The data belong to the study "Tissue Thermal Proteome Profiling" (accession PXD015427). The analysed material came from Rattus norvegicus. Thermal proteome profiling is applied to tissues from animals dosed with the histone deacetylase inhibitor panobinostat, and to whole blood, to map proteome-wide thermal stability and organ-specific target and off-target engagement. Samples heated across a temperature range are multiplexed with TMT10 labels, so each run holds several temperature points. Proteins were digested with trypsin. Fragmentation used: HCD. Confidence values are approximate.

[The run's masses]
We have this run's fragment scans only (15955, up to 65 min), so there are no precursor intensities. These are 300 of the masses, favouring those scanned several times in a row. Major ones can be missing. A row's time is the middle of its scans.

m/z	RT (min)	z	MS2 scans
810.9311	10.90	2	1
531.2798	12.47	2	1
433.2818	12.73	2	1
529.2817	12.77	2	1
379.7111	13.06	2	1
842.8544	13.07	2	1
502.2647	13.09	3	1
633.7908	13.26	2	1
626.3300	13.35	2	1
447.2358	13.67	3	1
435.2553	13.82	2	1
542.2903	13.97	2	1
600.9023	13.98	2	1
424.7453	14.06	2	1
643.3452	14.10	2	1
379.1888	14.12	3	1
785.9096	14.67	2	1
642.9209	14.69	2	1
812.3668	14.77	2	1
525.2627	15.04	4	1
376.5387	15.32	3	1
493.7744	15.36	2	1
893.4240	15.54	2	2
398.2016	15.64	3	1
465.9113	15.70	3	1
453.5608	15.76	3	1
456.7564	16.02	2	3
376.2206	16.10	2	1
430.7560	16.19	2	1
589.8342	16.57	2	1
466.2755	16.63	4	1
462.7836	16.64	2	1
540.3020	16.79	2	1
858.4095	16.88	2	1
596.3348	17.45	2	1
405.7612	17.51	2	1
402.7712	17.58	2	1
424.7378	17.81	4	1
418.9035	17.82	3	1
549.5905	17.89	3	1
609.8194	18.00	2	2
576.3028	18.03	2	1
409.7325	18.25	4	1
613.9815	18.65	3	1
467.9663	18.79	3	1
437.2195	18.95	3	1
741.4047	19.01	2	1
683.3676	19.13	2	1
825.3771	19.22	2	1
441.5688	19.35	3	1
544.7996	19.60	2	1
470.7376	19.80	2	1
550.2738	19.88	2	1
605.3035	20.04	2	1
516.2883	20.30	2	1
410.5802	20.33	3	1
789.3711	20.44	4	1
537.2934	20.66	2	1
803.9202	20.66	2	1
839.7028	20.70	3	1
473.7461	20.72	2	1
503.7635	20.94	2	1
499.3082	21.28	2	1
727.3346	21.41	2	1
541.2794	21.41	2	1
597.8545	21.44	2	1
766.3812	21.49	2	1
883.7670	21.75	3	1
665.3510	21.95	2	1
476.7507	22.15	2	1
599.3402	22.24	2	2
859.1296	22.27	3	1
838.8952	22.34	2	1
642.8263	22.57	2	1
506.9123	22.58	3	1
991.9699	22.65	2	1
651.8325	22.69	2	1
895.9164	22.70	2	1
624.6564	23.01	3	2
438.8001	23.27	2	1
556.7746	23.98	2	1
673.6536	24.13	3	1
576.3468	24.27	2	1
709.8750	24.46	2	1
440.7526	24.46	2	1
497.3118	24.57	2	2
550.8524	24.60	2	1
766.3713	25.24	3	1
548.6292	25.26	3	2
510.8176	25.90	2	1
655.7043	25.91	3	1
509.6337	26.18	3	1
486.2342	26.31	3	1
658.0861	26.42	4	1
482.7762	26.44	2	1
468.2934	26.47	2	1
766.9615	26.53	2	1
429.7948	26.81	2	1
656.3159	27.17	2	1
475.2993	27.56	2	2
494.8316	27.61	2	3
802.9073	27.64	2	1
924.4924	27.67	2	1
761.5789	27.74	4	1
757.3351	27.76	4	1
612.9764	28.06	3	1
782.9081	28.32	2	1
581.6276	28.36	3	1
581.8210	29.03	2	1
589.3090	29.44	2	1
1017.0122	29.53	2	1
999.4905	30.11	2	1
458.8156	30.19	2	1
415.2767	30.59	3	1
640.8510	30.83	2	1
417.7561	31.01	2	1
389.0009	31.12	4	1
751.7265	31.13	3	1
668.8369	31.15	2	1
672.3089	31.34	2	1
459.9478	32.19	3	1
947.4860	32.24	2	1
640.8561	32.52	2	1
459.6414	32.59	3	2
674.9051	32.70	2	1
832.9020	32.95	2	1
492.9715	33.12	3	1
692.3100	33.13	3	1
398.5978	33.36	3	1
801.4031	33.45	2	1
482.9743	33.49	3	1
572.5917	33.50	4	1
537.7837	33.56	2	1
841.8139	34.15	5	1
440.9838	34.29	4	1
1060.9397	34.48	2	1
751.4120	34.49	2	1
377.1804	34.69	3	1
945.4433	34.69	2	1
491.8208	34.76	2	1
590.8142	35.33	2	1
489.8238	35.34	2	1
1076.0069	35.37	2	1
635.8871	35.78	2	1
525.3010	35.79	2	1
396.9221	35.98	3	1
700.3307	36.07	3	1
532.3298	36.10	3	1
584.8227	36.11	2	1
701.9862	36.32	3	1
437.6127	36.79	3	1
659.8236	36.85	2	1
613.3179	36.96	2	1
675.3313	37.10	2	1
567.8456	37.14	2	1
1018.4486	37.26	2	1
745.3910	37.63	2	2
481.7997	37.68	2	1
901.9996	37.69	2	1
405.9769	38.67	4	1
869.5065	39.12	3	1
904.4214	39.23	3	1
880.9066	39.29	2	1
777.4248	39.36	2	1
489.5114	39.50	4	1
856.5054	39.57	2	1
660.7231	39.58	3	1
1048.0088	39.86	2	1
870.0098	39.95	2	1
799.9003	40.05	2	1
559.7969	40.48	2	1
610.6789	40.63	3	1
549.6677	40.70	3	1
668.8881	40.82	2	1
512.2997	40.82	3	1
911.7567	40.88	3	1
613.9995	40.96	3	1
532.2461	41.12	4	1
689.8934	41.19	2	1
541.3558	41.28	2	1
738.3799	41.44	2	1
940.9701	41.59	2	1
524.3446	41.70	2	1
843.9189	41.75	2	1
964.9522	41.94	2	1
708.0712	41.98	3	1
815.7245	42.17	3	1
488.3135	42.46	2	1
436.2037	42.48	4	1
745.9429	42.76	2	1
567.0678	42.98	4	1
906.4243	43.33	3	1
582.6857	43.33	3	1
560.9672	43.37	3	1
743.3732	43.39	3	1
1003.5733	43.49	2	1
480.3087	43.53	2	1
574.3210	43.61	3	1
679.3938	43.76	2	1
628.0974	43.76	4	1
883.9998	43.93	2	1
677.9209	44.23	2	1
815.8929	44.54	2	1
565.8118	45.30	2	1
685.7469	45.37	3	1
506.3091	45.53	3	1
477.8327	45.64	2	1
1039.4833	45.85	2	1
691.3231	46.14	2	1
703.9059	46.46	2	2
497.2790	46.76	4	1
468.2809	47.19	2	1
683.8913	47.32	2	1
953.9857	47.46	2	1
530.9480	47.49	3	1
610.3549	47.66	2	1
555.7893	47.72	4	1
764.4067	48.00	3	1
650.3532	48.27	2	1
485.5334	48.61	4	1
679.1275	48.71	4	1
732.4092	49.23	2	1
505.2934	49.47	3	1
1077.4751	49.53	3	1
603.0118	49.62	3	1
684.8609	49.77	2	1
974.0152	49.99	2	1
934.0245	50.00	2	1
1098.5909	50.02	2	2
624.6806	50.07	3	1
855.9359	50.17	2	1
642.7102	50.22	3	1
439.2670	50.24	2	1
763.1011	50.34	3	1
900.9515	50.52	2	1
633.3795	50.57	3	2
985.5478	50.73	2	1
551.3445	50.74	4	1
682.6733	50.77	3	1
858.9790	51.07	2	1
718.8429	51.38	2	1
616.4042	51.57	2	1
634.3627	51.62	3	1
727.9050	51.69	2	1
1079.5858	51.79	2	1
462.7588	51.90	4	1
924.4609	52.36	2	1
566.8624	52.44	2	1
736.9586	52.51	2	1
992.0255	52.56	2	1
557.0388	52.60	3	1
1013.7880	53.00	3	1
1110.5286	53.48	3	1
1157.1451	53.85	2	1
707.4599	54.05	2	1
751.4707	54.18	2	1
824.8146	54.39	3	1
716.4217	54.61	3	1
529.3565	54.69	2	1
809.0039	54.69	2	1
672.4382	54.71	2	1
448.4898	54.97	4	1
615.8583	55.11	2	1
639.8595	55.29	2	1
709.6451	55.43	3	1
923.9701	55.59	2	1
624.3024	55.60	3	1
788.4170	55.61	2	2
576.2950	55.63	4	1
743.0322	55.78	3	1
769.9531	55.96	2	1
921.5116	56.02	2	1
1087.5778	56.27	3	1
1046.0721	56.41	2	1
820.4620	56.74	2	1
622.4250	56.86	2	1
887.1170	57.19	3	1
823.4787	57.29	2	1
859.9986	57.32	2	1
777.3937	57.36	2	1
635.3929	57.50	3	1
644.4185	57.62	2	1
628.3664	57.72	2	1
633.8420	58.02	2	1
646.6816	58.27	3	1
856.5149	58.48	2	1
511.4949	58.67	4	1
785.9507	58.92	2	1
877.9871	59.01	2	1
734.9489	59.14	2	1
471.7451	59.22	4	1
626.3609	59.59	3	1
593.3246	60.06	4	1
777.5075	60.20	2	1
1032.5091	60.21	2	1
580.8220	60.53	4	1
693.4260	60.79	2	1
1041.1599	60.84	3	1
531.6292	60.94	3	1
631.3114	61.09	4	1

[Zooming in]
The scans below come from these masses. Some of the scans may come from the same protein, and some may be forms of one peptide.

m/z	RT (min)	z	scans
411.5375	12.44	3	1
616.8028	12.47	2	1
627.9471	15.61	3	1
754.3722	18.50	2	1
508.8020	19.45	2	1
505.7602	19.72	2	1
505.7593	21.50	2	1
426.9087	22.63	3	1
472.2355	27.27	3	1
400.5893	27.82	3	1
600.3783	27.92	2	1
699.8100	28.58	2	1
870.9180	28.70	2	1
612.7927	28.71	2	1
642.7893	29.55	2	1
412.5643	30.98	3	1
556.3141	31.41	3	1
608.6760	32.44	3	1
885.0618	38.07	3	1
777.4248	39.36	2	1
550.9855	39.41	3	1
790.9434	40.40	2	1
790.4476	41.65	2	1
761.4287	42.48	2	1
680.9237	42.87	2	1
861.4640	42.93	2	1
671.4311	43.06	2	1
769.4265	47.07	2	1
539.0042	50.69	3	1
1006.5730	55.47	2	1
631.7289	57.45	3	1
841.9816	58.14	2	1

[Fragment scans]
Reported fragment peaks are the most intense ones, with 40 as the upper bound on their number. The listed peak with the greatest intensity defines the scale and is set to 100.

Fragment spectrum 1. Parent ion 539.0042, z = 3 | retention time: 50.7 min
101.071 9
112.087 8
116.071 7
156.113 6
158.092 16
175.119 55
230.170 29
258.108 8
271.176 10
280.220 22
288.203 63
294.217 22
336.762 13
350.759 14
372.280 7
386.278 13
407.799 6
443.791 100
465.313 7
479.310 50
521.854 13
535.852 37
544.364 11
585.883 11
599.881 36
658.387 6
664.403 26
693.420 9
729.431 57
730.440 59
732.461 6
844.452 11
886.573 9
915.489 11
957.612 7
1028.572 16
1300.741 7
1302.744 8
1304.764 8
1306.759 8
Interpretation: (tmt)-GK(tmt)LEALQELR (30%); alternatively (tmt)-GK(tmt)LELAQELR (30%); alternatively (tmt)-K(tmt)GLELAQELR (15%); alternatively none of these (25%)
Assignments, assuming the first:
101.071 immonium Q
112.087 immonium R-NH3
158.092 y1-NH3+
175.119 y1+
230.170 whole tag
258.108 internal QE
271.176 y2-NH3+
288.203 y2+
443.791 b4++
479.310 b5++
535.852 b6++
599.881 b7++
658.387 y5+
664.403 b8++
729.431 y6+
886.573 b4+
957.612 b5+

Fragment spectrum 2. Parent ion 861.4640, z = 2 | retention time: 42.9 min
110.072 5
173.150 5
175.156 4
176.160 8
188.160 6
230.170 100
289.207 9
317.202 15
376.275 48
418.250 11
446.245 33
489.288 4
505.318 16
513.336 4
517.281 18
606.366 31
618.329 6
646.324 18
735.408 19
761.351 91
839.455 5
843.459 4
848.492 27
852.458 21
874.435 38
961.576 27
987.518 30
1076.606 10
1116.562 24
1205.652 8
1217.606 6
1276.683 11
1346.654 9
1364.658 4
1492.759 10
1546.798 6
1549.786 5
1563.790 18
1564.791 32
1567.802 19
Interpretation: (tmt)-SEAEDILETEK(tmt) (99%)
From: Plasminogen receptor (KT) (Plgrkt, D4ACN8)
Assignments:
230.170 whole tag
289.207 a1+
317.202 b1+
376.275 y1+
418.250 a2+
446.245 b2+
489.288 a3+
505.318 y2+
517.281 b3+
606.366 y3+
618.329 a4+
646.324 b4+
735.408 y4+
761.351 b5+
848.492 y5+
852.458 precursor-H2O++
874.435 b6+
961.576 y6+
987.518 b7+
1076.606 y7+
1116.562 b8+
1205.652 y8+
1217.606 b9+
1276.683 y9+
1346.654 b10+

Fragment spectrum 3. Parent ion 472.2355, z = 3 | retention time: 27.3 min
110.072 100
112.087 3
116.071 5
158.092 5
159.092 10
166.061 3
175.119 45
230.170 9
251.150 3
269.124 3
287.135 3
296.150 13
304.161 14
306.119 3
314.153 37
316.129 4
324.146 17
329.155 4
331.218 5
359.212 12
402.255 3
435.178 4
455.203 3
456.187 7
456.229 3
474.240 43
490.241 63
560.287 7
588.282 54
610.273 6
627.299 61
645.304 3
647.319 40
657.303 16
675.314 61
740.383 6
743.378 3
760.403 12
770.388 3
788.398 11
Interpretation: (tmt)-EDNSIHWER (99%)
From: Alpha-1-inhibitor 3 (A1i3, P14046) (or a close relative)
Assignments:
110.072 immonium H
112.087 immonium R-NH3
158.092 y1-NH3+
159.092 immonium W
175.119 y1+
230.170 whole tag
251.150 internal IH
287.135 y2-NH3+
296.150 internal HW-CO
304.161 y2+
314.153 y4++
316.129 internal WE
324.146 internal HW
331.218 a1+
359.212 b1+
456.229 b2-H2O+
474.240 b2+
490.241 y3+
560.287 a3+
588.282 b3+
610.273 y4-NH3+
627.299 y4+
647.319 a4+
657.303 b4-H2O+
675.314 b4+
740.383 y5+
760.403 a5+
770.388 b5-H2O+
788.398 b5+

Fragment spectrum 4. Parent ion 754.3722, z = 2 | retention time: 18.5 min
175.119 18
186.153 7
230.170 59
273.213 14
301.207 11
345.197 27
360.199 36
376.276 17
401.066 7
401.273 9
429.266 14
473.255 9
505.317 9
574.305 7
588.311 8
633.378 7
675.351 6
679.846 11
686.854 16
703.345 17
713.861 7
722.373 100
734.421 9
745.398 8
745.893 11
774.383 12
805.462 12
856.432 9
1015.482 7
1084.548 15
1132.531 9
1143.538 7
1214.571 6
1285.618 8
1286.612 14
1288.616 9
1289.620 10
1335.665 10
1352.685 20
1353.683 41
Interpretation: (tmt)-AQM(ox)NTEIDNAR (99%)
From: Telomere-associated protein RIF1 (Rif1, A0A8I6AHX2)
Assignments:
175.119 y1+
230.170 whole tag
273.213 a1+
301.207 b1+
360.199 y3+
401.273 a2+
429.266 b2+
588.311 y5+
722.373 precursor-CH4SO++
856.432 b6-CH4SO+
1015.482 y9-CH4SO+
1084.548 b8-CH4SO+
1143.538 y10-CH4SO+
Likely interfering peptide: (tmt)-DQTEATQEK(tmt)/2 at m/z 754.40, with y1+ 376.276, b2+ 473.255, y2+ 505.317, b3+ 574.305, y3+ 633.378, b4+ 703.345, y4+ 734.421, b5+ 774.383, y5+ 805.462, b8+ 1132.531

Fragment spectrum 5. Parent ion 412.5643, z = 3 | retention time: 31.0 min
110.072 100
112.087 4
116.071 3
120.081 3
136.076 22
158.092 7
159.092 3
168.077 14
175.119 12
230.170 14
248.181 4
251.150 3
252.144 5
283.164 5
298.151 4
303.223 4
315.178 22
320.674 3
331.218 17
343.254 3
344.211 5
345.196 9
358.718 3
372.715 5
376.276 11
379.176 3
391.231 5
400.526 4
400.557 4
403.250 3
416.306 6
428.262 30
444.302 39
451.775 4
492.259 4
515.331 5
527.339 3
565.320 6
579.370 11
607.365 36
Interpretation: (tmt)-TLYHLGM(ox)R (99%)
From: Dipeptidase 1 (Dpep1, P31430)
Assignments:
110.072 immonium H
112.087 immonium R-NH3
136.076 immonium Y
158.092 y1-NH3+
175.119 y1+
230.170 whole tag
251.150 internal HL
303.223 a1+
315.178 y3-CH4SO+
331.218 b1+
372.715 b4++
379.176 y3+
391.231 precursor-CH4SO+++
416.306 a2+
428.262 y4-CH4SO+
444.302 b2+
492.259 y4+
565.320 y5-CH4SO+
579.370 a3+
607.365 b3+

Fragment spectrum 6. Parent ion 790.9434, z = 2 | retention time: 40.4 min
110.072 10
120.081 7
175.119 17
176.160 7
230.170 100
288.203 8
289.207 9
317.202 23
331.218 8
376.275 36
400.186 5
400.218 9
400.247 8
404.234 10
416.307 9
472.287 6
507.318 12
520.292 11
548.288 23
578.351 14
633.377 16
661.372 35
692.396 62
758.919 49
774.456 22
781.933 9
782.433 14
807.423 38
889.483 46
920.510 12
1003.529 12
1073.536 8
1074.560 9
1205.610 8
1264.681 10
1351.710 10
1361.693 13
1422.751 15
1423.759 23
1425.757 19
Interpretation: (tmt)-SSGSLLN(deam)NAMK(tmt) (99%)
From: Alpha-1-inhibitor 3 (A1i3, P14046) (or a close relative)
Assignments:
230.170 whole tag
289.207 a1+
317.202 b1+
376.275 y1+
404.234 b2+
507.318 y2+
520.292 a4+
548.288 b4+
578.351 y3+
633.377 a5+
661.372 b5+
692.396 y4+
774.456 b6+
781.933 precursor-H2O++
782.433 precursor-NH3++
807.423 y5+
889.483 b7+
920.510 y6+
1003.529 b8+
1074.560 b9+
1205.610 b10+
1264.681 y10+

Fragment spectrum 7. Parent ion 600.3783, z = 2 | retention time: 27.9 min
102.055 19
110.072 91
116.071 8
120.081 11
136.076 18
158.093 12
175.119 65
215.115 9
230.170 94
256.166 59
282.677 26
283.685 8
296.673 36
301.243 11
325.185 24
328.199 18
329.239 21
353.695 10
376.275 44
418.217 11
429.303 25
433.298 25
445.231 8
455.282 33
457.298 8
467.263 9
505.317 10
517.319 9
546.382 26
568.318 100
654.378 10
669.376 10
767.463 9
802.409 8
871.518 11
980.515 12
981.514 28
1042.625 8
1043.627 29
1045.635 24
Interpretation: (tmt)-VSTHLGK(tmt) (99%)
From: RGD1563224 protein (Tmem65, A1L1L9)
Assignments:
110.072 immonium H
230.170 whole tag
301.243 a1+
329.239 b1+
376.275 y1+
433.298 y2+
517.319 b3+
546.382 y3+
654.378 b4+
767.463 b5+
871.518 y6+

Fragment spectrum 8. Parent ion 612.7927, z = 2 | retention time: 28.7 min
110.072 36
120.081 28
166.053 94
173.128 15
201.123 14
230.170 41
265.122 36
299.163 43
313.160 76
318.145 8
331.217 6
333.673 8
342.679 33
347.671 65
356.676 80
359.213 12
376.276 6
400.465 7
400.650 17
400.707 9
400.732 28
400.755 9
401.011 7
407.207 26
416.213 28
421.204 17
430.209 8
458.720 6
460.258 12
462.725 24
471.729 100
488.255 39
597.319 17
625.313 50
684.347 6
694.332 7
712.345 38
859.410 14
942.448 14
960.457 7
Interpretation: (tmt)-EEHSFTVM(ox) (99%)
From: Alpha-1-inhibitor 3 (A1i3, P14046) (or a close relative)
Assignments:
110.072 immonium H
120.081 immonium F
166.053 y1+
201.123 y2-CH4SO+
230.170 whole tag
265.122 y2+
331.217 a1+
347.671 b4-H2O++
356.676 b4++
359.213 b1+
421.204 b5-H2O++
430.209 b5++
460.258 a2+
471.729 b6-H2O++
488.255 b2+
597.319 a3+
625.313 b3+
684.347 a4+
694.332 b4-H2O+
712.345 b4+
859.410 b5+
942.448 b6-H2O+
960.457 b6+

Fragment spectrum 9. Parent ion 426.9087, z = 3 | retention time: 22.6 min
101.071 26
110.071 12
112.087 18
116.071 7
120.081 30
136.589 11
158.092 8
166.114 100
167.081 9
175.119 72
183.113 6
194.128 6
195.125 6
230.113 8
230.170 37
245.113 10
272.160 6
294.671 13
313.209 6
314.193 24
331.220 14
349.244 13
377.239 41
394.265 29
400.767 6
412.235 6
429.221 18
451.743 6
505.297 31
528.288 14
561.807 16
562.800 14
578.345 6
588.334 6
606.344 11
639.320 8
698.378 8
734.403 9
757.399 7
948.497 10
Interpretation: (tmt)-FQTQVDRR (99%)
From: Secernin-2 (Scrn2, Q6AYR8)
Assignments:
101.071 immonium Q
112.087 immonium R-NH3
120.081 immonium F
158.092 y1-NH3+
166.114 y2++
175.119 y1+
230.113 internal QT
230.170 whole tag
313.209 y2-H2O+
314.193 y2-NH3+
331.220 y2+
349.244 a1+
377.239 b1+
429.221 y3-NH3+
451.743 y7++
505.297 b2+
528.288 y4-NH3+
578.345 a3+
588.334 b3-H2O+
606.344 b3+
734.403 b4+
757.399 y6-NH3+
948.497 b6+

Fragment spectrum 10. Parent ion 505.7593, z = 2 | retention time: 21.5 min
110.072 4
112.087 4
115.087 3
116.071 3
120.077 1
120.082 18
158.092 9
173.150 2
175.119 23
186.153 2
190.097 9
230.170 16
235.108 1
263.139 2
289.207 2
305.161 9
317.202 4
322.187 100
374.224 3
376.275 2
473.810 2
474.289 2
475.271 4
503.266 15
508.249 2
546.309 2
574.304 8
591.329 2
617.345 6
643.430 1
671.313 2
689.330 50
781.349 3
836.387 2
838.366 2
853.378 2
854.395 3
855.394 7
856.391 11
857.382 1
Interpretation: (tmt)-SGEADFR (99%)
From: Fc receptor-like A (Fcrla, Q3B8P2)
Assignments:
112.087 immonium R-NH3
120.082 immonium F
158.092 y1-NH3+
175.119 y1+
230.170 whole tag
289.207 a1+
305.161 y2-NH3+
317.202 b1+
322.187 y2+
374.224 b2+
475.271 a3+
503.266 b3+
508.249 y4+
546.309 a4+
574.304 b4+
671.313 b5-H2O+
689.330 b5+

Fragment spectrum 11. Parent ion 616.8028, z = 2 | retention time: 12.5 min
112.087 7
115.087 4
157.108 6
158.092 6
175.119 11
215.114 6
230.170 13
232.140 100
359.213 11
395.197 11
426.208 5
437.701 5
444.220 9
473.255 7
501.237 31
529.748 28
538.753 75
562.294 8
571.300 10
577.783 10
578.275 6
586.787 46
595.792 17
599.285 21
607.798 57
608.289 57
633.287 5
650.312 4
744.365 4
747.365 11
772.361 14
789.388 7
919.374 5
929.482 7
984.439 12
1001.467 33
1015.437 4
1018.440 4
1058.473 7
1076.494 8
Interpretation: (tmt)-ENC(cam)RPDGR (98%)
From: Exosome complex component RRP43 (Exosc8, A6JVC8)
Assignments:
112.087 immonium R-NH3
157.108 y1-H2O+
158.092 y1-NH3+
175.119 y1+
215.114 y2-NH3+
230.170 whole tag
232.140 y2+
359.213 b1+
395.197 b4++
426.208 y4-H2O+
437.701 y7++
444.220 y4+
473.255 b2+
501.237 b6++
529.748 b7++
607.798 precursor-H2O++
608.289 precursor-NH3++
633.287 b3+
772.361 b4-NH3+
789.388 b4+
984.439 b6-NH3+
1001.467 b6+

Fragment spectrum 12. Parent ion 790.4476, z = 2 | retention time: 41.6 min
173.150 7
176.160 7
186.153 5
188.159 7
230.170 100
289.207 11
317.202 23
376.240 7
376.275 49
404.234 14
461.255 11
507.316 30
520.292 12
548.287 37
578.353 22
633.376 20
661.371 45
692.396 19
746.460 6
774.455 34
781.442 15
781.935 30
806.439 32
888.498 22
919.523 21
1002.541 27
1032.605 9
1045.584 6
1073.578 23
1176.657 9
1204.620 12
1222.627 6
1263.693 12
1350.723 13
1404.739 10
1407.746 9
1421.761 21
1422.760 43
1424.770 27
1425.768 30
Compared with scan 6, the neutral mass is about 0.99 Da lighter. Shared peaks include scan 6's b2+, b4+, b5+, b6+, y1+, y2+, y3+ and y4+. Moved by the same mass: that scan's b7+ to 888.498, b8+ to 1002.541, b9+ to 1073.578, b10+ to 1204.620, y5+ to 806.439.
Interpretation: (tmt)-SSGSLLNNAMK(tmt) (99%)
From: Alpha-1-inhibitor 3 (A1i3, P14046) (or a close relative)
Assignments:
230.170 whole tag
289.207 a1+
317.202 b1+
376.240 a2+
376.275 y1+
404.234 b2+
461.255 b3+
507.316 y2+
520.292 a4+
548.287 b4+
578.353 y3+
633.376 a5+
661.371 b5+
692.396 y4+
746.460 a6+
774.455 b6+
781.442 precursor-H2O++
781.935 precursor-NH3++
806.439 y5+
888.498 b7+
919.523 y6+
1002.541 b8+
1032.605 y7+
1045.584 a9+
1073.578 b9+
1176.657 y9+
1204.620 b10+
1263.693 y10+

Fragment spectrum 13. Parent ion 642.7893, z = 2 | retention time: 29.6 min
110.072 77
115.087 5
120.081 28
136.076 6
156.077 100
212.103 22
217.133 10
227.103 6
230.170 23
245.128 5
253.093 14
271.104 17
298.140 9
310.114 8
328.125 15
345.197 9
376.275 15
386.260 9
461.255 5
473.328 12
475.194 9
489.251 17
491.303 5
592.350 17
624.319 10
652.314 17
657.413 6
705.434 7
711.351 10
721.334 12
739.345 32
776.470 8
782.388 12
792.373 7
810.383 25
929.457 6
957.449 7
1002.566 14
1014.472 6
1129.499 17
Interpretation: (tmt)-DGSYSAFGDH (99%)
From: Alpha-1-inhibitor 3 (A1i3, P14046) (or a close relative)
Assignments:
110.072 immonium H
120.081 immonium F
136.076 immonium Y
156.077 y1+
230.170 whole tag
253.093 y2-H2O+
271.104 y2+
310.114 y3-H2O+
328.125 y3+
345.197 b1+
461.255 a3+
475.194 y4+
489.251 b3+
624.319 a4+
652.314 b4+
711.351 a5+
721.334 b5-H2O+
739.345 b5+
782.388 a6+
792.373 b6-H2O+
810.383 b6+
929.457 a7+
957.449 b7+
1014.472 b8+
1129.499 b9+

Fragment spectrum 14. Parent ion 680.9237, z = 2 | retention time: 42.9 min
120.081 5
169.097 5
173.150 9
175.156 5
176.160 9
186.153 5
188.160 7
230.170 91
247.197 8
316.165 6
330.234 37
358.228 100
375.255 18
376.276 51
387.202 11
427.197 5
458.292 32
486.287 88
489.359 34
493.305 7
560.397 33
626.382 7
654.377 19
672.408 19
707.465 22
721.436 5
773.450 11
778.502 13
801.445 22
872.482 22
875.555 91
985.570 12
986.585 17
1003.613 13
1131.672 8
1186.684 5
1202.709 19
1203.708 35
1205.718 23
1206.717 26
Interpretation: (tmt)-QQPAFALK(tmt) (99%)
From: Alpha-1-inhibitor 3 (A1i3, P14046) (or a close relative)
Assignments:
120.081 immonium F
169.097 internal PA
230.170 whole tag
316.165 internal PAF
330.234 a1+
358.228 b1+
376.276 y1+
387.202 internal PAFA
458.292 a2+
486.287 b2+
489.359 y2+
560.397 y3+
626.382 a4+
654.377 b4+
672.408 precursor-NH3++
707.465 y4+
773.450 a5+
778.502 y5+
801.445 b5+
872.482 b6+
875.555 y6+
985.570 b7+
986.585 y7-NH3+
1003.613 y7+

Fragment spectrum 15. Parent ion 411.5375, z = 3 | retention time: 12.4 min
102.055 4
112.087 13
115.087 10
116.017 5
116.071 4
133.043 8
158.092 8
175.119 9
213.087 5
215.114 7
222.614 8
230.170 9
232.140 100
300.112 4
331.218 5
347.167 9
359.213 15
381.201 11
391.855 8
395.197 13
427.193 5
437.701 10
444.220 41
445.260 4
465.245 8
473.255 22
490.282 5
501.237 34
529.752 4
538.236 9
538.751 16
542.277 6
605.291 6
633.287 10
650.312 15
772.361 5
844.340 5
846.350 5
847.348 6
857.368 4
The same neutral mass as scan 11, in a different charge state and at about the same time. Shared peaks include scan 11's b3+, b4++, b6++, b7++, y1+, y2+, y4+ and y7++.
Interpretation: (tmt)-ENC(cam)RPDGR (99%)
From: Exosome complex component RRP43 (Exosc8, A6JVC8)
Assignments:
102.055 immonium E
112.087 immonium R-NH3
133.043 immonium C(cam)
158.092 y1-NH3+
175.119 y1+
213.087 internal PD
215.114 y2-NH3+
222.614 y4++
230.170 whole tag
232.140 y2+
331.218 a1+
347.167 y3+
359.213 b1+
395.197 b4++
427.193 y4-NH3+
437.701 y7++
444.220 y4+
445.260 a2+
473.255 b2+
501.237 b6++
529.752 b7++
605.291 a3+
633.287 b3+
772.361 b4-NH3+
857.368 y7-NH3+

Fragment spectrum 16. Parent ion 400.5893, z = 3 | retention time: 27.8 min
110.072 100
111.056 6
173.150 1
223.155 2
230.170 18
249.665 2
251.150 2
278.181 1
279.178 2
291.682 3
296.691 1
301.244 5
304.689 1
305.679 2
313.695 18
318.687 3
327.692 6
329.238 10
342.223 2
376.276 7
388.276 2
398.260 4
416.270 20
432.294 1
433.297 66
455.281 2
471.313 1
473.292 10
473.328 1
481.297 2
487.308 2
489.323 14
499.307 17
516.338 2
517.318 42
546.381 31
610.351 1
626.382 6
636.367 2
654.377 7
Same neutral mass as scan 7, in a different charge state and at about the same time. Recurring here: scan 7's b1+, b3+, b4+, y1+, y2+ and y3+.
Interpretation: (tmt)-VSTHLGK(tmt) (99%)
From: RGD1563224 protein (Tmem65, A1L1L9)
Assignments:
110.072 immonium H
223.155 internal HL-CO
230.170 whole tag
251.150 internal HL
301.244 a1+
318.687 b4-H2O++
327.692 b4++
329.238 b1+
342.223 y4++
376.276 y1+
388.276 a2+
398.260 b2-H2O+
416.270 b2+
433.297 y2+
489.323 a3+
499.307 b3-H2O+
517.318 b3+
546.381 y3+
626.382 a4+
636.367 b4-H2O+
654.377 b4+

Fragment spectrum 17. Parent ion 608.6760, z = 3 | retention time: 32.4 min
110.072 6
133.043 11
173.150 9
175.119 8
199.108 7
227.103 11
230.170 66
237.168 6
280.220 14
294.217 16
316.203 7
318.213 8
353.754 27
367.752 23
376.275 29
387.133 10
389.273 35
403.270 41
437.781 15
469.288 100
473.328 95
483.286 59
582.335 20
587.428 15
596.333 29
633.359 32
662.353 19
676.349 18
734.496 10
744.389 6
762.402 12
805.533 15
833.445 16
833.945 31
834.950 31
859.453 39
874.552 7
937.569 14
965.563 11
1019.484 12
Interpretation: (tmt)-K(tmt)FAC(cam)PEC(cam)PK(tmt) (99%)
From: Transcription factor Sp1 (Sp1, Q01714)
Assignments:
133.043 immonium C(cam)
199.108 internal PE-CO
227.103 internal PE
230.170 whole tag
237.168 y2++
294.217 b1++
367.752 b2++
376.275 y1+
387.133 internal C(cam)PE
403.270 b3++
473.328 y2+
483.286 b4++
587.428 b1+
596.333 b6++
633.359 y3+
676.349 b7++
734.496 b2+
744.389 y4-H2O+
762.402 y4+
805.533 b3+
859.453 y5+
937.569 a4+
965.563 b4+
1019.484 y6+

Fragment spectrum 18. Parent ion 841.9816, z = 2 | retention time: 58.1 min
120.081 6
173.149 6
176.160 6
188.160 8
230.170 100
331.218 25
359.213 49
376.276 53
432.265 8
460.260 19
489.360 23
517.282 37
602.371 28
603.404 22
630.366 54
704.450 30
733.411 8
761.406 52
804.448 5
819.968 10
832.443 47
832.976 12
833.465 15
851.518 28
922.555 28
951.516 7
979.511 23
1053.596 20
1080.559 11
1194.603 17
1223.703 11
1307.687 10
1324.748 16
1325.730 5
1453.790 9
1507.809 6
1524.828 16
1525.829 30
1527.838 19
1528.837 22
Interpretation: (tmt)-ETGLMAFTNLK(tmt) (99%)
From: Alpha-1-inhibitor 3 (A1i3, P14046)
Assignments:
120.081 immonium F
230.170 whole tag
331.218 a1+
359.213 b1+
376.276 y1+
432.265 a2+
460.260 b2+
489.360 y2+
517.282 b3+
602.371 a4+
603.404 y3+
630.366 b4+
704.450 y4+
733.411 a5+
761.406 b5+
804.448 a6+
832.443 b6+
832.976 precursor-H2O++
833.465 precursor-NH3++
851.518 y5+
922.555 y6+
951.516 a7+
979.511 b7+
1053.596 y7+
1080.559 b8+
1194.603 b9+
1223.703 y9+
1307.687 b10+
1324.748 y10+

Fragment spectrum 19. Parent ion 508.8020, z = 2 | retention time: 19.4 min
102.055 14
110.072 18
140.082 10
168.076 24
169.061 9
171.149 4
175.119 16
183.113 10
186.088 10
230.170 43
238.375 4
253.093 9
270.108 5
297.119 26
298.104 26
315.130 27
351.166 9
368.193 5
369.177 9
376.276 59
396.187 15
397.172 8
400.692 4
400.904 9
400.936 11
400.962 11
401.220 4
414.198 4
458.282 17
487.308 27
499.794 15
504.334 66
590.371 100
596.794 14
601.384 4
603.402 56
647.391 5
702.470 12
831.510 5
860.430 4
Interpretation: QGEVVQK(tmt) (99%)
From: Negative elongation factor complex member B (Nelfb, D4ACV0)
Assignments:
102.055 immonium E
168.076 b2-H2O+
169.061 b2-NH3+
186.088 b2+
230.170 whole tag
297.119 b3-H2O+
298.104 b3-NH3+
315.130 b3+
376.276 y1+
396.187 b4-H2O+
397.172 b4-NH3+
414.198 b4+
487.308 y2-NH3+
499.794 precursor-H2O++
504.334 y2+
603.402 y3+
702.470 y4+
831.510 y5+

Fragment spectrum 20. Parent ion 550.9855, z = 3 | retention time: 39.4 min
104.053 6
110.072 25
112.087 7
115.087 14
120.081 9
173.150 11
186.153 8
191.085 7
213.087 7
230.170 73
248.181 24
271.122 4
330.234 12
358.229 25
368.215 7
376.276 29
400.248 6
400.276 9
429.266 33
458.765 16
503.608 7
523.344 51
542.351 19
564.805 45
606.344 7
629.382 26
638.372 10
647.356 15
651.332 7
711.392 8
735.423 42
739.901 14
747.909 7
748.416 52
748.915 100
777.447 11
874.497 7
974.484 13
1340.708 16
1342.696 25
Interpretation: (tmt)-QAISMRPDFK(tmt) (99%)
From: Protein O-mannosyl-transferase TMTC3 (Tmtc3, A6IG92)
Assignments:
104.053 immonium M
112.087 immonium R-NH3
120.081 immonium F
213.087 internal PD
230.170 whole tag
330.234 a1+
358.229 b1+
368.215 y4++
376.276 y1+
429.266 b2+
458.765 b6++
523.344 y2+
542.351 b3+
564.805 b8++
629.382 b4+
638.372 y3+
647.356 y9++
735.423 y4+
874.497 y5-NH3+

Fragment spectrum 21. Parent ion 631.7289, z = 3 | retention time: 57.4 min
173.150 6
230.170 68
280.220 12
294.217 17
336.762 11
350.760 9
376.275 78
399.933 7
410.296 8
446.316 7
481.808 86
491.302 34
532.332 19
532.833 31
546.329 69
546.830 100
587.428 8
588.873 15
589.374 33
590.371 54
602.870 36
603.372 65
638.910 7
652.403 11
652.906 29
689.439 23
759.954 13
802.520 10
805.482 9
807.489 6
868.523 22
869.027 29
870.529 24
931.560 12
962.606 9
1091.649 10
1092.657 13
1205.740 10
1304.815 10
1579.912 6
Interpretation: (tmt)-K(tmt)LFDELVVDK(tmt) (99%)
From: Alpha-1-inhibitor 3 (A1i3, P14046) (or a close relative)
Assignments:
230.170 whole tag
294.217 b1++
350.760 b2++
376.275 y1+
481.808 b4++
491.302 y2+
546.329 b5++
587.428 b1+
590.371 y3+
602.870 b6++
652.403 b7++
689.439 y4+
802.520 y5+
931.560 y6+
962.606 b4+
1091.649 b5+
1092.657 b5+ M+1

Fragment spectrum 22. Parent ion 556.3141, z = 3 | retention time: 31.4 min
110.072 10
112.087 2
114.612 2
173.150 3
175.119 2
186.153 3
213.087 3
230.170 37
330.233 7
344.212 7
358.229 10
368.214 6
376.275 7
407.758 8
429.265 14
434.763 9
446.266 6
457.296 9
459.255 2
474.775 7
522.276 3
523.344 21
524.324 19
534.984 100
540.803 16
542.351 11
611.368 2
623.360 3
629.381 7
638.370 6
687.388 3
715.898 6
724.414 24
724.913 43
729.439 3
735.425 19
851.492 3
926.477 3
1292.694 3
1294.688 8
Compared with scan 20, the neutral mass is about 15.99 Da heavier. The peaks in common include that scan's b2+, b3+, b4+, y1+, y2+, y3+, y4+ and y4++.
Interpretation: (tmt)-QAISM(ox)RPDFK(tmt) (90%)
From: Protein O-mannosyl-transferase TMTC3 (Tmtc3, A6IG92)
Assignments:
112.087 immonium R-NH3
230.170 whole tag
330.233 a1+
358.229 b1+
368.214 y4++
376.275 y1+
429.265 b2+
446.266 y5++
523.344 y2+
534.984 precursor-CH4SO+++
542.351 b3+
611.368 b4-H2O+
629.381 b4+
638.370 y3+
735.425 y4+
1292.694 y9-NH3+

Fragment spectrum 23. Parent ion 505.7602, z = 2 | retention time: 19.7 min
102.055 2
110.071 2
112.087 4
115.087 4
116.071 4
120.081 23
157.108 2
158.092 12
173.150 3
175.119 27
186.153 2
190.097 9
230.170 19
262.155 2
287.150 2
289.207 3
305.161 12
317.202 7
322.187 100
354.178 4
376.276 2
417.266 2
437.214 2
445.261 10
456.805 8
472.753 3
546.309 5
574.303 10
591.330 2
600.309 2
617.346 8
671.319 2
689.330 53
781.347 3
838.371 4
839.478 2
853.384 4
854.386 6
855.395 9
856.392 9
The same precursor as scan 10, but 2 min earlier. Shared peaks include that scan's b1+, b4+, b5+, y1+ and y2+.
Interpretation: (tmt)-SGEADFR (90%)
From: Fc receptor-like A (Fcrla, Q3B8P2)
Assignments:
102.055 immonium E
112.087 immonium R-NH3
120.081 immonium F
157.108 y1-H2O+
158.092 y1-NH3+
175.119 y1+
230.170 whole tag
289.207 a1+
305.161 y2-NH3+
317.202 b1+
322.187 y2+
437.214 y3+
546.309 a4+
574.303 b4+
671.319 b5-H2O+
689.330 b5+

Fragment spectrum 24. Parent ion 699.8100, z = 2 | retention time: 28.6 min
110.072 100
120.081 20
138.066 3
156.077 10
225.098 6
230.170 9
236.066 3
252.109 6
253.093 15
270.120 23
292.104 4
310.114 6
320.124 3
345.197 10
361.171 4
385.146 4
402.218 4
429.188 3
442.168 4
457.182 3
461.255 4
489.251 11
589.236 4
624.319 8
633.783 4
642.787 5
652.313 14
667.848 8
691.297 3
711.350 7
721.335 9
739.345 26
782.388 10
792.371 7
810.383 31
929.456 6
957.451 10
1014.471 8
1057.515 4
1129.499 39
Relative to scan 13, this peptide measures about 114.04 Da heavier. The peaks in common include scan 13's b1+, b3+, b4+, b5+, b6+, b7+, b8+ and b9+. Moved by the same mass: that scan's y1+ to 270.120 (y2+ here), y2+ to 385.146 (y3+ here), y3+ to 442.168 (y4+ here), y4+ to 589.236 (y5+ here).
Interpretation: (tmt)-DGSYSAFGDHN (99%)
From: Alpha-1-inhibitor 3 (A1i3, P14046) (or a close relative)
Assignments:
110.072 immonium H
120.081 immonium F
230.170 whole tag
252.109 y2-H2O+
253.093 y2-NH3+
270.120 y2+
310.114 internal GDH
320.124 internal FGD
345.197 b1+
385.146 y3+
402.218 b2+
442.168 y4+
457.182 internal FGDH
461.255 a3+
489.251 b3+
589.236 y5+
624.319 a4+
633.783 b10++
652.313 b4+
691.297 precursor-NH3++
711.350 a5+
721.335 b5-H2O+
739.345 b5+
782.388 a6+
792.371 b6-H2O+
810.383 b6+
929.456 a7+
957.451 b7+
1014.471 b8+
1129.499 b9+

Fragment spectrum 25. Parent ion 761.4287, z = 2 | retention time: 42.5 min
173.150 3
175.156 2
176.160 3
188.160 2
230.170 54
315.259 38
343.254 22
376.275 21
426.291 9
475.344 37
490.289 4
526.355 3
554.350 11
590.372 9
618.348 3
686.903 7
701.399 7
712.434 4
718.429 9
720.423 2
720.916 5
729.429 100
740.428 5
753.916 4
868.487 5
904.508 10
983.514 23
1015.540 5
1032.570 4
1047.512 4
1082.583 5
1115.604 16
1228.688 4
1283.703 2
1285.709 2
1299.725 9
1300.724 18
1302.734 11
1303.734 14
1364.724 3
Interpretation: (tmt)-IM(ox)QWQDVK(tmt) (99%)
From: Alpha-1-inhibitor 3 (A1i3, P14046) (or a close relative)
Assignments:
230.170 whole tag
315.259 a1+
343.254 b1+
376.275 y1+
426.291 b2-CH4SO+
475.344 y2+
490.289 b2+
554.350 b3-CH4SO+
590.372 y3+
618.348 b3+
701.399 y4-NH3+
718.429 y4+
729.429 precursor-CH4SO++
740.428 b4-CH4SO+
868.487 b5-CH4SO+
904.508 y5+
983.514 b6-CH4SO+
1015.540 y6-NH3+
1032.570 y6+
1047.512 b6+
1082.583 b7-CH4SO+
1115.604 y7-CH4SO+

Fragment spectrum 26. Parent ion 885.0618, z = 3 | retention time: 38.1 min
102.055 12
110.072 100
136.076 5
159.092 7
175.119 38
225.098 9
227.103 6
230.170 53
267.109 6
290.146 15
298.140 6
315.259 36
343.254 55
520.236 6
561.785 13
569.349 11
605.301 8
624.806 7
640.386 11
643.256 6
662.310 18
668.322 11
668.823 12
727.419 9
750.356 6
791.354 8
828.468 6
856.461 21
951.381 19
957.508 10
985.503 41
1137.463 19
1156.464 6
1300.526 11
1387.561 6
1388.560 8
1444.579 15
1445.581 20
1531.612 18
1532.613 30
Interpretation: (tmt)-IPEASEEHSGSYWC(cam)EAATEDR (99%)
From: Fc receptor-like A (Fcrla, Q3B8P2)
Assignments:
102.055 immonium E
110.072 immonium H
136.076 immonium Y
159.092 immonium W
175.119 y1+
225.098 internal HS
227.103 internal PE
230.170 whole tag
267.109 internal EH
290.146 y2+
298.140 internal PEA
315.259 a1+
343.254 b1+
520.236 y4+
561.785 b8++
569.349 b3+
605.301 b9++
624.806 b10-H2O++
640.386 b4+
643.256 internal PEASEE
662.310 y6+
668.322 b11-H2O++
668.823 b11-H2O++ M+1
727.419 b5+
791.354 y7+
828.468 a6+
856.461 b6+
951.381 y8+
957.508 a7+
985.503 b7+
1137.463 y9+
1300.526 y10+
1387.561 y11+
1388.560 y11+ M+1
1444.579 y12+
1445.581 y12+ M+1
1531.612 y13+
1532.613 y13+ M+1

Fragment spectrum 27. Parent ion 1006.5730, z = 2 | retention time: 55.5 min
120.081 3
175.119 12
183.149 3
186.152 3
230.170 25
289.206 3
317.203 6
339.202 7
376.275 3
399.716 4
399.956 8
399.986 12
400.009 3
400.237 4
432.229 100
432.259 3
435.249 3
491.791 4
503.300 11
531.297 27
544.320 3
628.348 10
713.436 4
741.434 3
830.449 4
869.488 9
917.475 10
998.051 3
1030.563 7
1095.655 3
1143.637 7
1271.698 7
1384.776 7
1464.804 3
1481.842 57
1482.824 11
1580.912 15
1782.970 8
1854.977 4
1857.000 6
Interpretation: (tmt)-SDVPIQLLSATNQIQR (99%)
From: Rho/Rac guanine nucleotide exchange factor 18 (Arhgef18, A0A8I5ZLL3)
Assignments:
175.119 y1+
230.170 whole tag
289.206 a1+
317.203 b1+
339.202 internal PIQ
432.229 b2+
503.300 a3+
531.297 b3+
544.320 y4+
628.348 b4+
713.436 a5+
741.434 b5+
830.449 y7+
869.488 b6+
917.475 y8+
998.051 precursor-NH3++
1030.563 y9+
1095.655 b8+
1143.637 y10+
1271.698 y11+
1384.776 y12+
1464.804 y13-NH3+
1481.842 y13+
1580.912 y14+

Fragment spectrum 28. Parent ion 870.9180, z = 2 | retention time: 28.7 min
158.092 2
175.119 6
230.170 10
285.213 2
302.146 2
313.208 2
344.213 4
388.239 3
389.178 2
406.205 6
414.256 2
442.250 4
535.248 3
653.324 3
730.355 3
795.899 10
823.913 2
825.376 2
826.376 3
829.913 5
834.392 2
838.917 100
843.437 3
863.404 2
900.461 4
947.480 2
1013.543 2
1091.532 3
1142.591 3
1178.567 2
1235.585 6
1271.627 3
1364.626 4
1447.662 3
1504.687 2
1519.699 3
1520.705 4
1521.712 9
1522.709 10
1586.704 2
Interpretation: (tmt)-M(ox)EGSGSLGLEESGSR (99%)
From: Nuclear inhibitor of protein phosphatase 1 (Ppp1r8, A0A0G2JWS4)
Assignments:
158.092 y1-NH3+
175.119 y1+
230.170 whole tag
302.146 y3-NH3+
389.178 y4-NH3+
406.205 y4+
442.250 b2-CH4SO+
535.248 y5+
730.355 b6-CH4SO+
834.392 y8+
838.917 precursor-CH4SO++
843.437 b7-CH4SO+
900.461 b8-CH4SO+
947.480 y9+
1013.543 b9-CH4SO+
1091.532 y11+
1142.591 b10-CH4SO+
1178.567 y12+
1235.585 y13+
1271.627 b11-CH4SO+
1364.626 y14+

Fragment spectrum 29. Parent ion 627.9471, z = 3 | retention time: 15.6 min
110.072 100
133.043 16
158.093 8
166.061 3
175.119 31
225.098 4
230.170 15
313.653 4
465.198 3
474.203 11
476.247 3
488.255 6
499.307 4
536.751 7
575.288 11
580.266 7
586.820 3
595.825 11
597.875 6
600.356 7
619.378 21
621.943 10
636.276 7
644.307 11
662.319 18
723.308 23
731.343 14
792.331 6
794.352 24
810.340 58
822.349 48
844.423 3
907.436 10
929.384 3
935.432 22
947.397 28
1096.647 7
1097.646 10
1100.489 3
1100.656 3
Interpretation: (tmt)-EESSC(cam)IHSSC(cam)TAER (99%)
From: Alpha-1-inhibitor 3 (A1i3, P14046) (or a close relative)
Assignments:
110.072 immonium H
133.043 immonium C(cam)
158.093 y1-NH3+
175.119 y1+
225.098 internal HS
230.170 whole tag
465.198 y8-H2O++
474.203 y8++
476.247 y4+
488.255 b2+
536.751 b7++
575.288 b3+
580.266 b8++
621.943 precursor-H2O+++
636.276 y5+
644.307 b4-H2O+
662.319 b4+
723.308 y6+
792.331 y7-H2O+
794.352 a5+
810.340 y7+
822.349 b5+
907.436 a6+
929.384 y8-H2O+
935.432 b6+
947.397 y8+

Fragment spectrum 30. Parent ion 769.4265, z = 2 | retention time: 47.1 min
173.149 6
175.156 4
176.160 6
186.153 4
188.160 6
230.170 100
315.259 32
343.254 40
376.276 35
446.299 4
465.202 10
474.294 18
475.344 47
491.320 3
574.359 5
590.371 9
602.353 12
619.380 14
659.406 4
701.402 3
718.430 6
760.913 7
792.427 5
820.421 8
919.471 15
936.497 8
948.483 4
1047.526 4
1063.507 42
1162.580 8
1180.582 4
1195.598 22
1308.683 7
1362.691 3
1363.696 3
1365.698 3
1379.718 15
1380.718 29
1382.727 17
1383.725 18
Compared with scan 25, the neutral mass is about 16.00 Da heavier. Shared peaks include scan 25's b1+, y1+, y2+, y3+ and y4+. Moved by the same mass: scan 25's b6+ to 1063.507.
Interpretation: (tmt)-IMQW(diox)QDVK(tmt) (90%)
From: Alpha-1-inhibitor 3 (A1i3, P14046) (or a close relative)
Assignments:
230.170 whole tag
315.259 a1+
343.254 b1+
376.276 y1+
446.299 a2+
474.294 b2+
475.344 y2+
574.359 a3+
590.371 y3+
602.353 b3+
701.402 y4-NH3+
718.430 y4+
760.913 precursor-NH3++
792.427 a4+
820.421 b4+
919.471 y5-NH3+
936.497 y5+
948.483 b5+
1047.526 y6-NH3+
1063.507 b6+
1162.580 b7+
1195.598 y7+

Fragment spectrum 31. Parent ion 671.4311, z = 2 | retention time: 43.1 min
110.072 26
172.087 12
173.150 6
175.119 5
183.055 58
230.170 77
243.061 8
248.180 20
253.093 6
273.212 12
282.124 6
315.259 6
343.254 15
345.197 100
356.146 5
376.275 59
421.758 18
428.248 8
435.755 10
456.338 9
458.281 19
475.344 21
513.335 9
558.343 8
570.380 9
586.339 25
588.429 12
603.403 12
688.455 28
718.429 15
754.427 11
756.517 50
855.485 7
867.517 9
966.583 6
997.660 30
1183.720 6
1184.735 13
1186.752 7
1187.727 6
Interpretation: (tmt)-N(deam)LQPAIVK(tmt) (99%)
From: Alpha-1-inhibitor 3 (A1i3, P14046) (or a close relative)
Assignments:
230.170 whole tag
345.197 b1+
376.275 y1+
458.281 b2+
475.344 y2+
558.343 a3+
586.339 b3+
588.429 y3+
754.427 b5+
756.517 y5+
867.517 b6+
966.583 b7+
997.660 y7+

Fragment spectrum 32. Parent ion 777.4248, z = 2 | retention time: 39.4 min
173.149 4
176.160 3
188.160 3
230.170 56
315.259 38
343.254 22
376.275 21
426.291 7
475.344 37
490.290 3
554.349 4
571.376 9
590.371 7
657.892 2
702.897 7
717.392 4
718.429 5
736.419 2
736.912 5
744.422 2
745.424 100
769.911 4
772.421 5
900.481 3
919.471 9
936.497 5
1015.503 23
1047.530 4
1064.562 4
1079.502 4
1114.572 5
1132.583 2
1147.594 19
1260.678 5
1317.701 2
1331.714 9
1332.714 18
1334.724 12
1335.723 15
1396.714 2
Compared with scan 30, this peptide measures about 16.00 Da heavier. Recurring here: that scan's b1+, y1+, y2+, y3+, y4+ and y5+. Shifted by that mass: scan 30's b2+ to 490.290, b6+ to 1079.502.
Interpretation: (tmt)-IM(ox)QW(diox)QDVK(tmt) (90%)
From: Alpha-1-inhibitor 3 (A1i3, P14046) (or a close relative)
Assignments:
230.170 whole tag
315.259 a1+
343.254 b1+
376.275 y1+
426.291 b2-CH4SO+
475.344 y2+
490.290 b2+
554.349 b3-CH4SO+
590.371 y3+
718.429 y4+
745.424 precursor-CH4SO++
772.421 b4-CH4SO+
900.481 b5-CH4SO+
919.471 y5-NH3+
936.497 y5+
1015.503 b6-CH4SO+
1047.530 y6-NH3+
1064.562 y6+
1079.502 b6+
1114.572 b7-CH4SO+
1147.594 y7-CH4SO+

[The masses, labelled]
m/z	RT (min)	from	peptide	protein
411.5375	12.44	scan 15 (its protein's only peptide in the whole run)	(tmt)-ENC(cam)RPDGR	Exosc8 (rests on one peptide)
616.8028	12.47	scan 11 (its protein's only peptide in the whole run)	(tmt)-ENC(cam)RPDGR	Exosc8 (rests on one peptide)
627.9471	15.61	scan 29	(tmt)-EESSC(cam)IHSSC(cam)TAER	A1i3 (or a close relative)
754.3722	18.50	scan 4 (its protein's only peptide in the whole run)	(tmt)-AQM(ox)NTEIDNAR	Rif1 (rests on one peptide)
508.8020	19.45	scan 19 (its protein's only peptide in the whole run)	QGEVVQK(tmt)	Nelfb (rests on one peptide)
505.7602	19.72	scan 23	(tmt)-SGEADFR	Fcrla
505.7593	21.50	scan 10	(tmt)-SGEADFR	Fcrla
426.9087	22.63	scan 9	(tmt)-FQTQVDRR	Scrn2
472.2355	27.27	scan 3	(tmt)-EDNSIHWER	A1i3 (or a close relative)
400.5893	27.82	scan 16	(tmt)-VSTHLGK(tmt)	Tmem65
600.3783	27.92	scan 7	(tmt)-VSTHLGK(tmt)	Tmem65
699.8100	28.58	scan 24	(tmt)-DGSYSAFGDHN	A1i3 (or a close relative)
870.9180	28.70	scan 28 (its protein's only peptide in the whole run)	(tmt)-M(ox)EGSGSLGLEESGSR	Ppp1r8 (rests on one peptide)
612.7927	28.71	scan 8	(tmt)-EEHSFTVM(ox)	A1i3 (or a close relative)
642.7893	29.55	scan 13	(tmt)-DGSYSAFGDH	A1i3 (or a close relative)
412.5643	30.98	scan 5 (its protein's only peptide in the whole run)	(tmt)-TLYHLGM(ox)R	Dpep1 (rests on one peptide)
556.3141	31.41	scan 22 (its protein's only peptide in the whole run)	(tmt)-QAISM(ox)RPDFK(tmt)	Tmtc3 (rests on one peptide)
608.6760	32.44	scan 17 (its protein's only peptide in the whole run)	(tmt)-K(tmt)FAC(cam)PEC(cam)PK(tmt)	Sp1 (rests on one peptide)
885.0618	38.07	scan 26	(tmt)-IPEASEEHSGSYWC(cam)EAATEDR	Fcrla
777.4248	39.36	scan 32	(tmt)-IM(ox)QW(diox)QDVK(tmt)	A1i3 (or a close relative)
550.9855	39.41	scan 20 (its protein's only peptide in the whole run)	(tmt)-QAISMRPDFK(tmt)	Tmtc3 (rests on one peptide)
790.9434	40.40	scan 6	(tmt)-SSGSLLN(deam)NAMK(tmt)	A1i3 (or a close relative)
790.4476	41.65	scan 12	(tmt)-SSGSLLNNAMK(tmt)	A1i3 (or a close relative)
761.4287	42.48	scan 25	(tmt)-IM(ox)QWQDVK(tmt)	A1i3 (or a close relative)
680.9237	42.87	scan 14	(tmt)-QQPAFALK(tmt)	A1i3 (or a close relative)
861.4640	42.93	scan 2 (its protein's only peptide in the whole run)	(tmt)-SEAEDILETEK(tmt)	Plgrkt (rests on one peptide)
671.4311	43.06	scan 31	(tmt)-N(deam)LQPAIVK(tmt)	A1i3 (or a close relative)
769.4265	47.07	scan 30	(tmt)-IMQW(diox)QDVK(tmt)	A1i3 (or a close relative)
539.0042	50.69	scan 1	(tmt)-GK(tmt)LEALQELR (only a guess)	-
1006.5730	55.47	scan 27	(tmt)-SDVPIQLLSATNQIQR	Arhgef18
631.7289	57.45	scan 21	(tmt)-K(tmt)LFDELVVDK(tmt)	A1i3 (or a close relative)
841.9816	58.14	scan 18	(tmt)-ETGLMAFTNLK(tmt)	A1i3

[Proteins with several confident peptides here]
- Scans 3, 6, 8, 12, 13, 14, 18, 21, 24, 25, 29, 30, 31 and 32: 11 peptides of Alpha-1-inhibitor 3 (A1i3, P14046). These scans cover residues 72-81, 175-182, 215-222, 425-438, 661-671, 1025-1035, 1085-1095, 1180-1188, 1340-1347 and 1444-1451 of its 1477 residues. 10 of the peptides could also come from a close relative.
- Scans 10, 23 and 26: 2 peptides of Fc receptor-like A (Fcrla, Q3B8P2). These scans cover residues 62-68 and 234-254 of its 347 residues.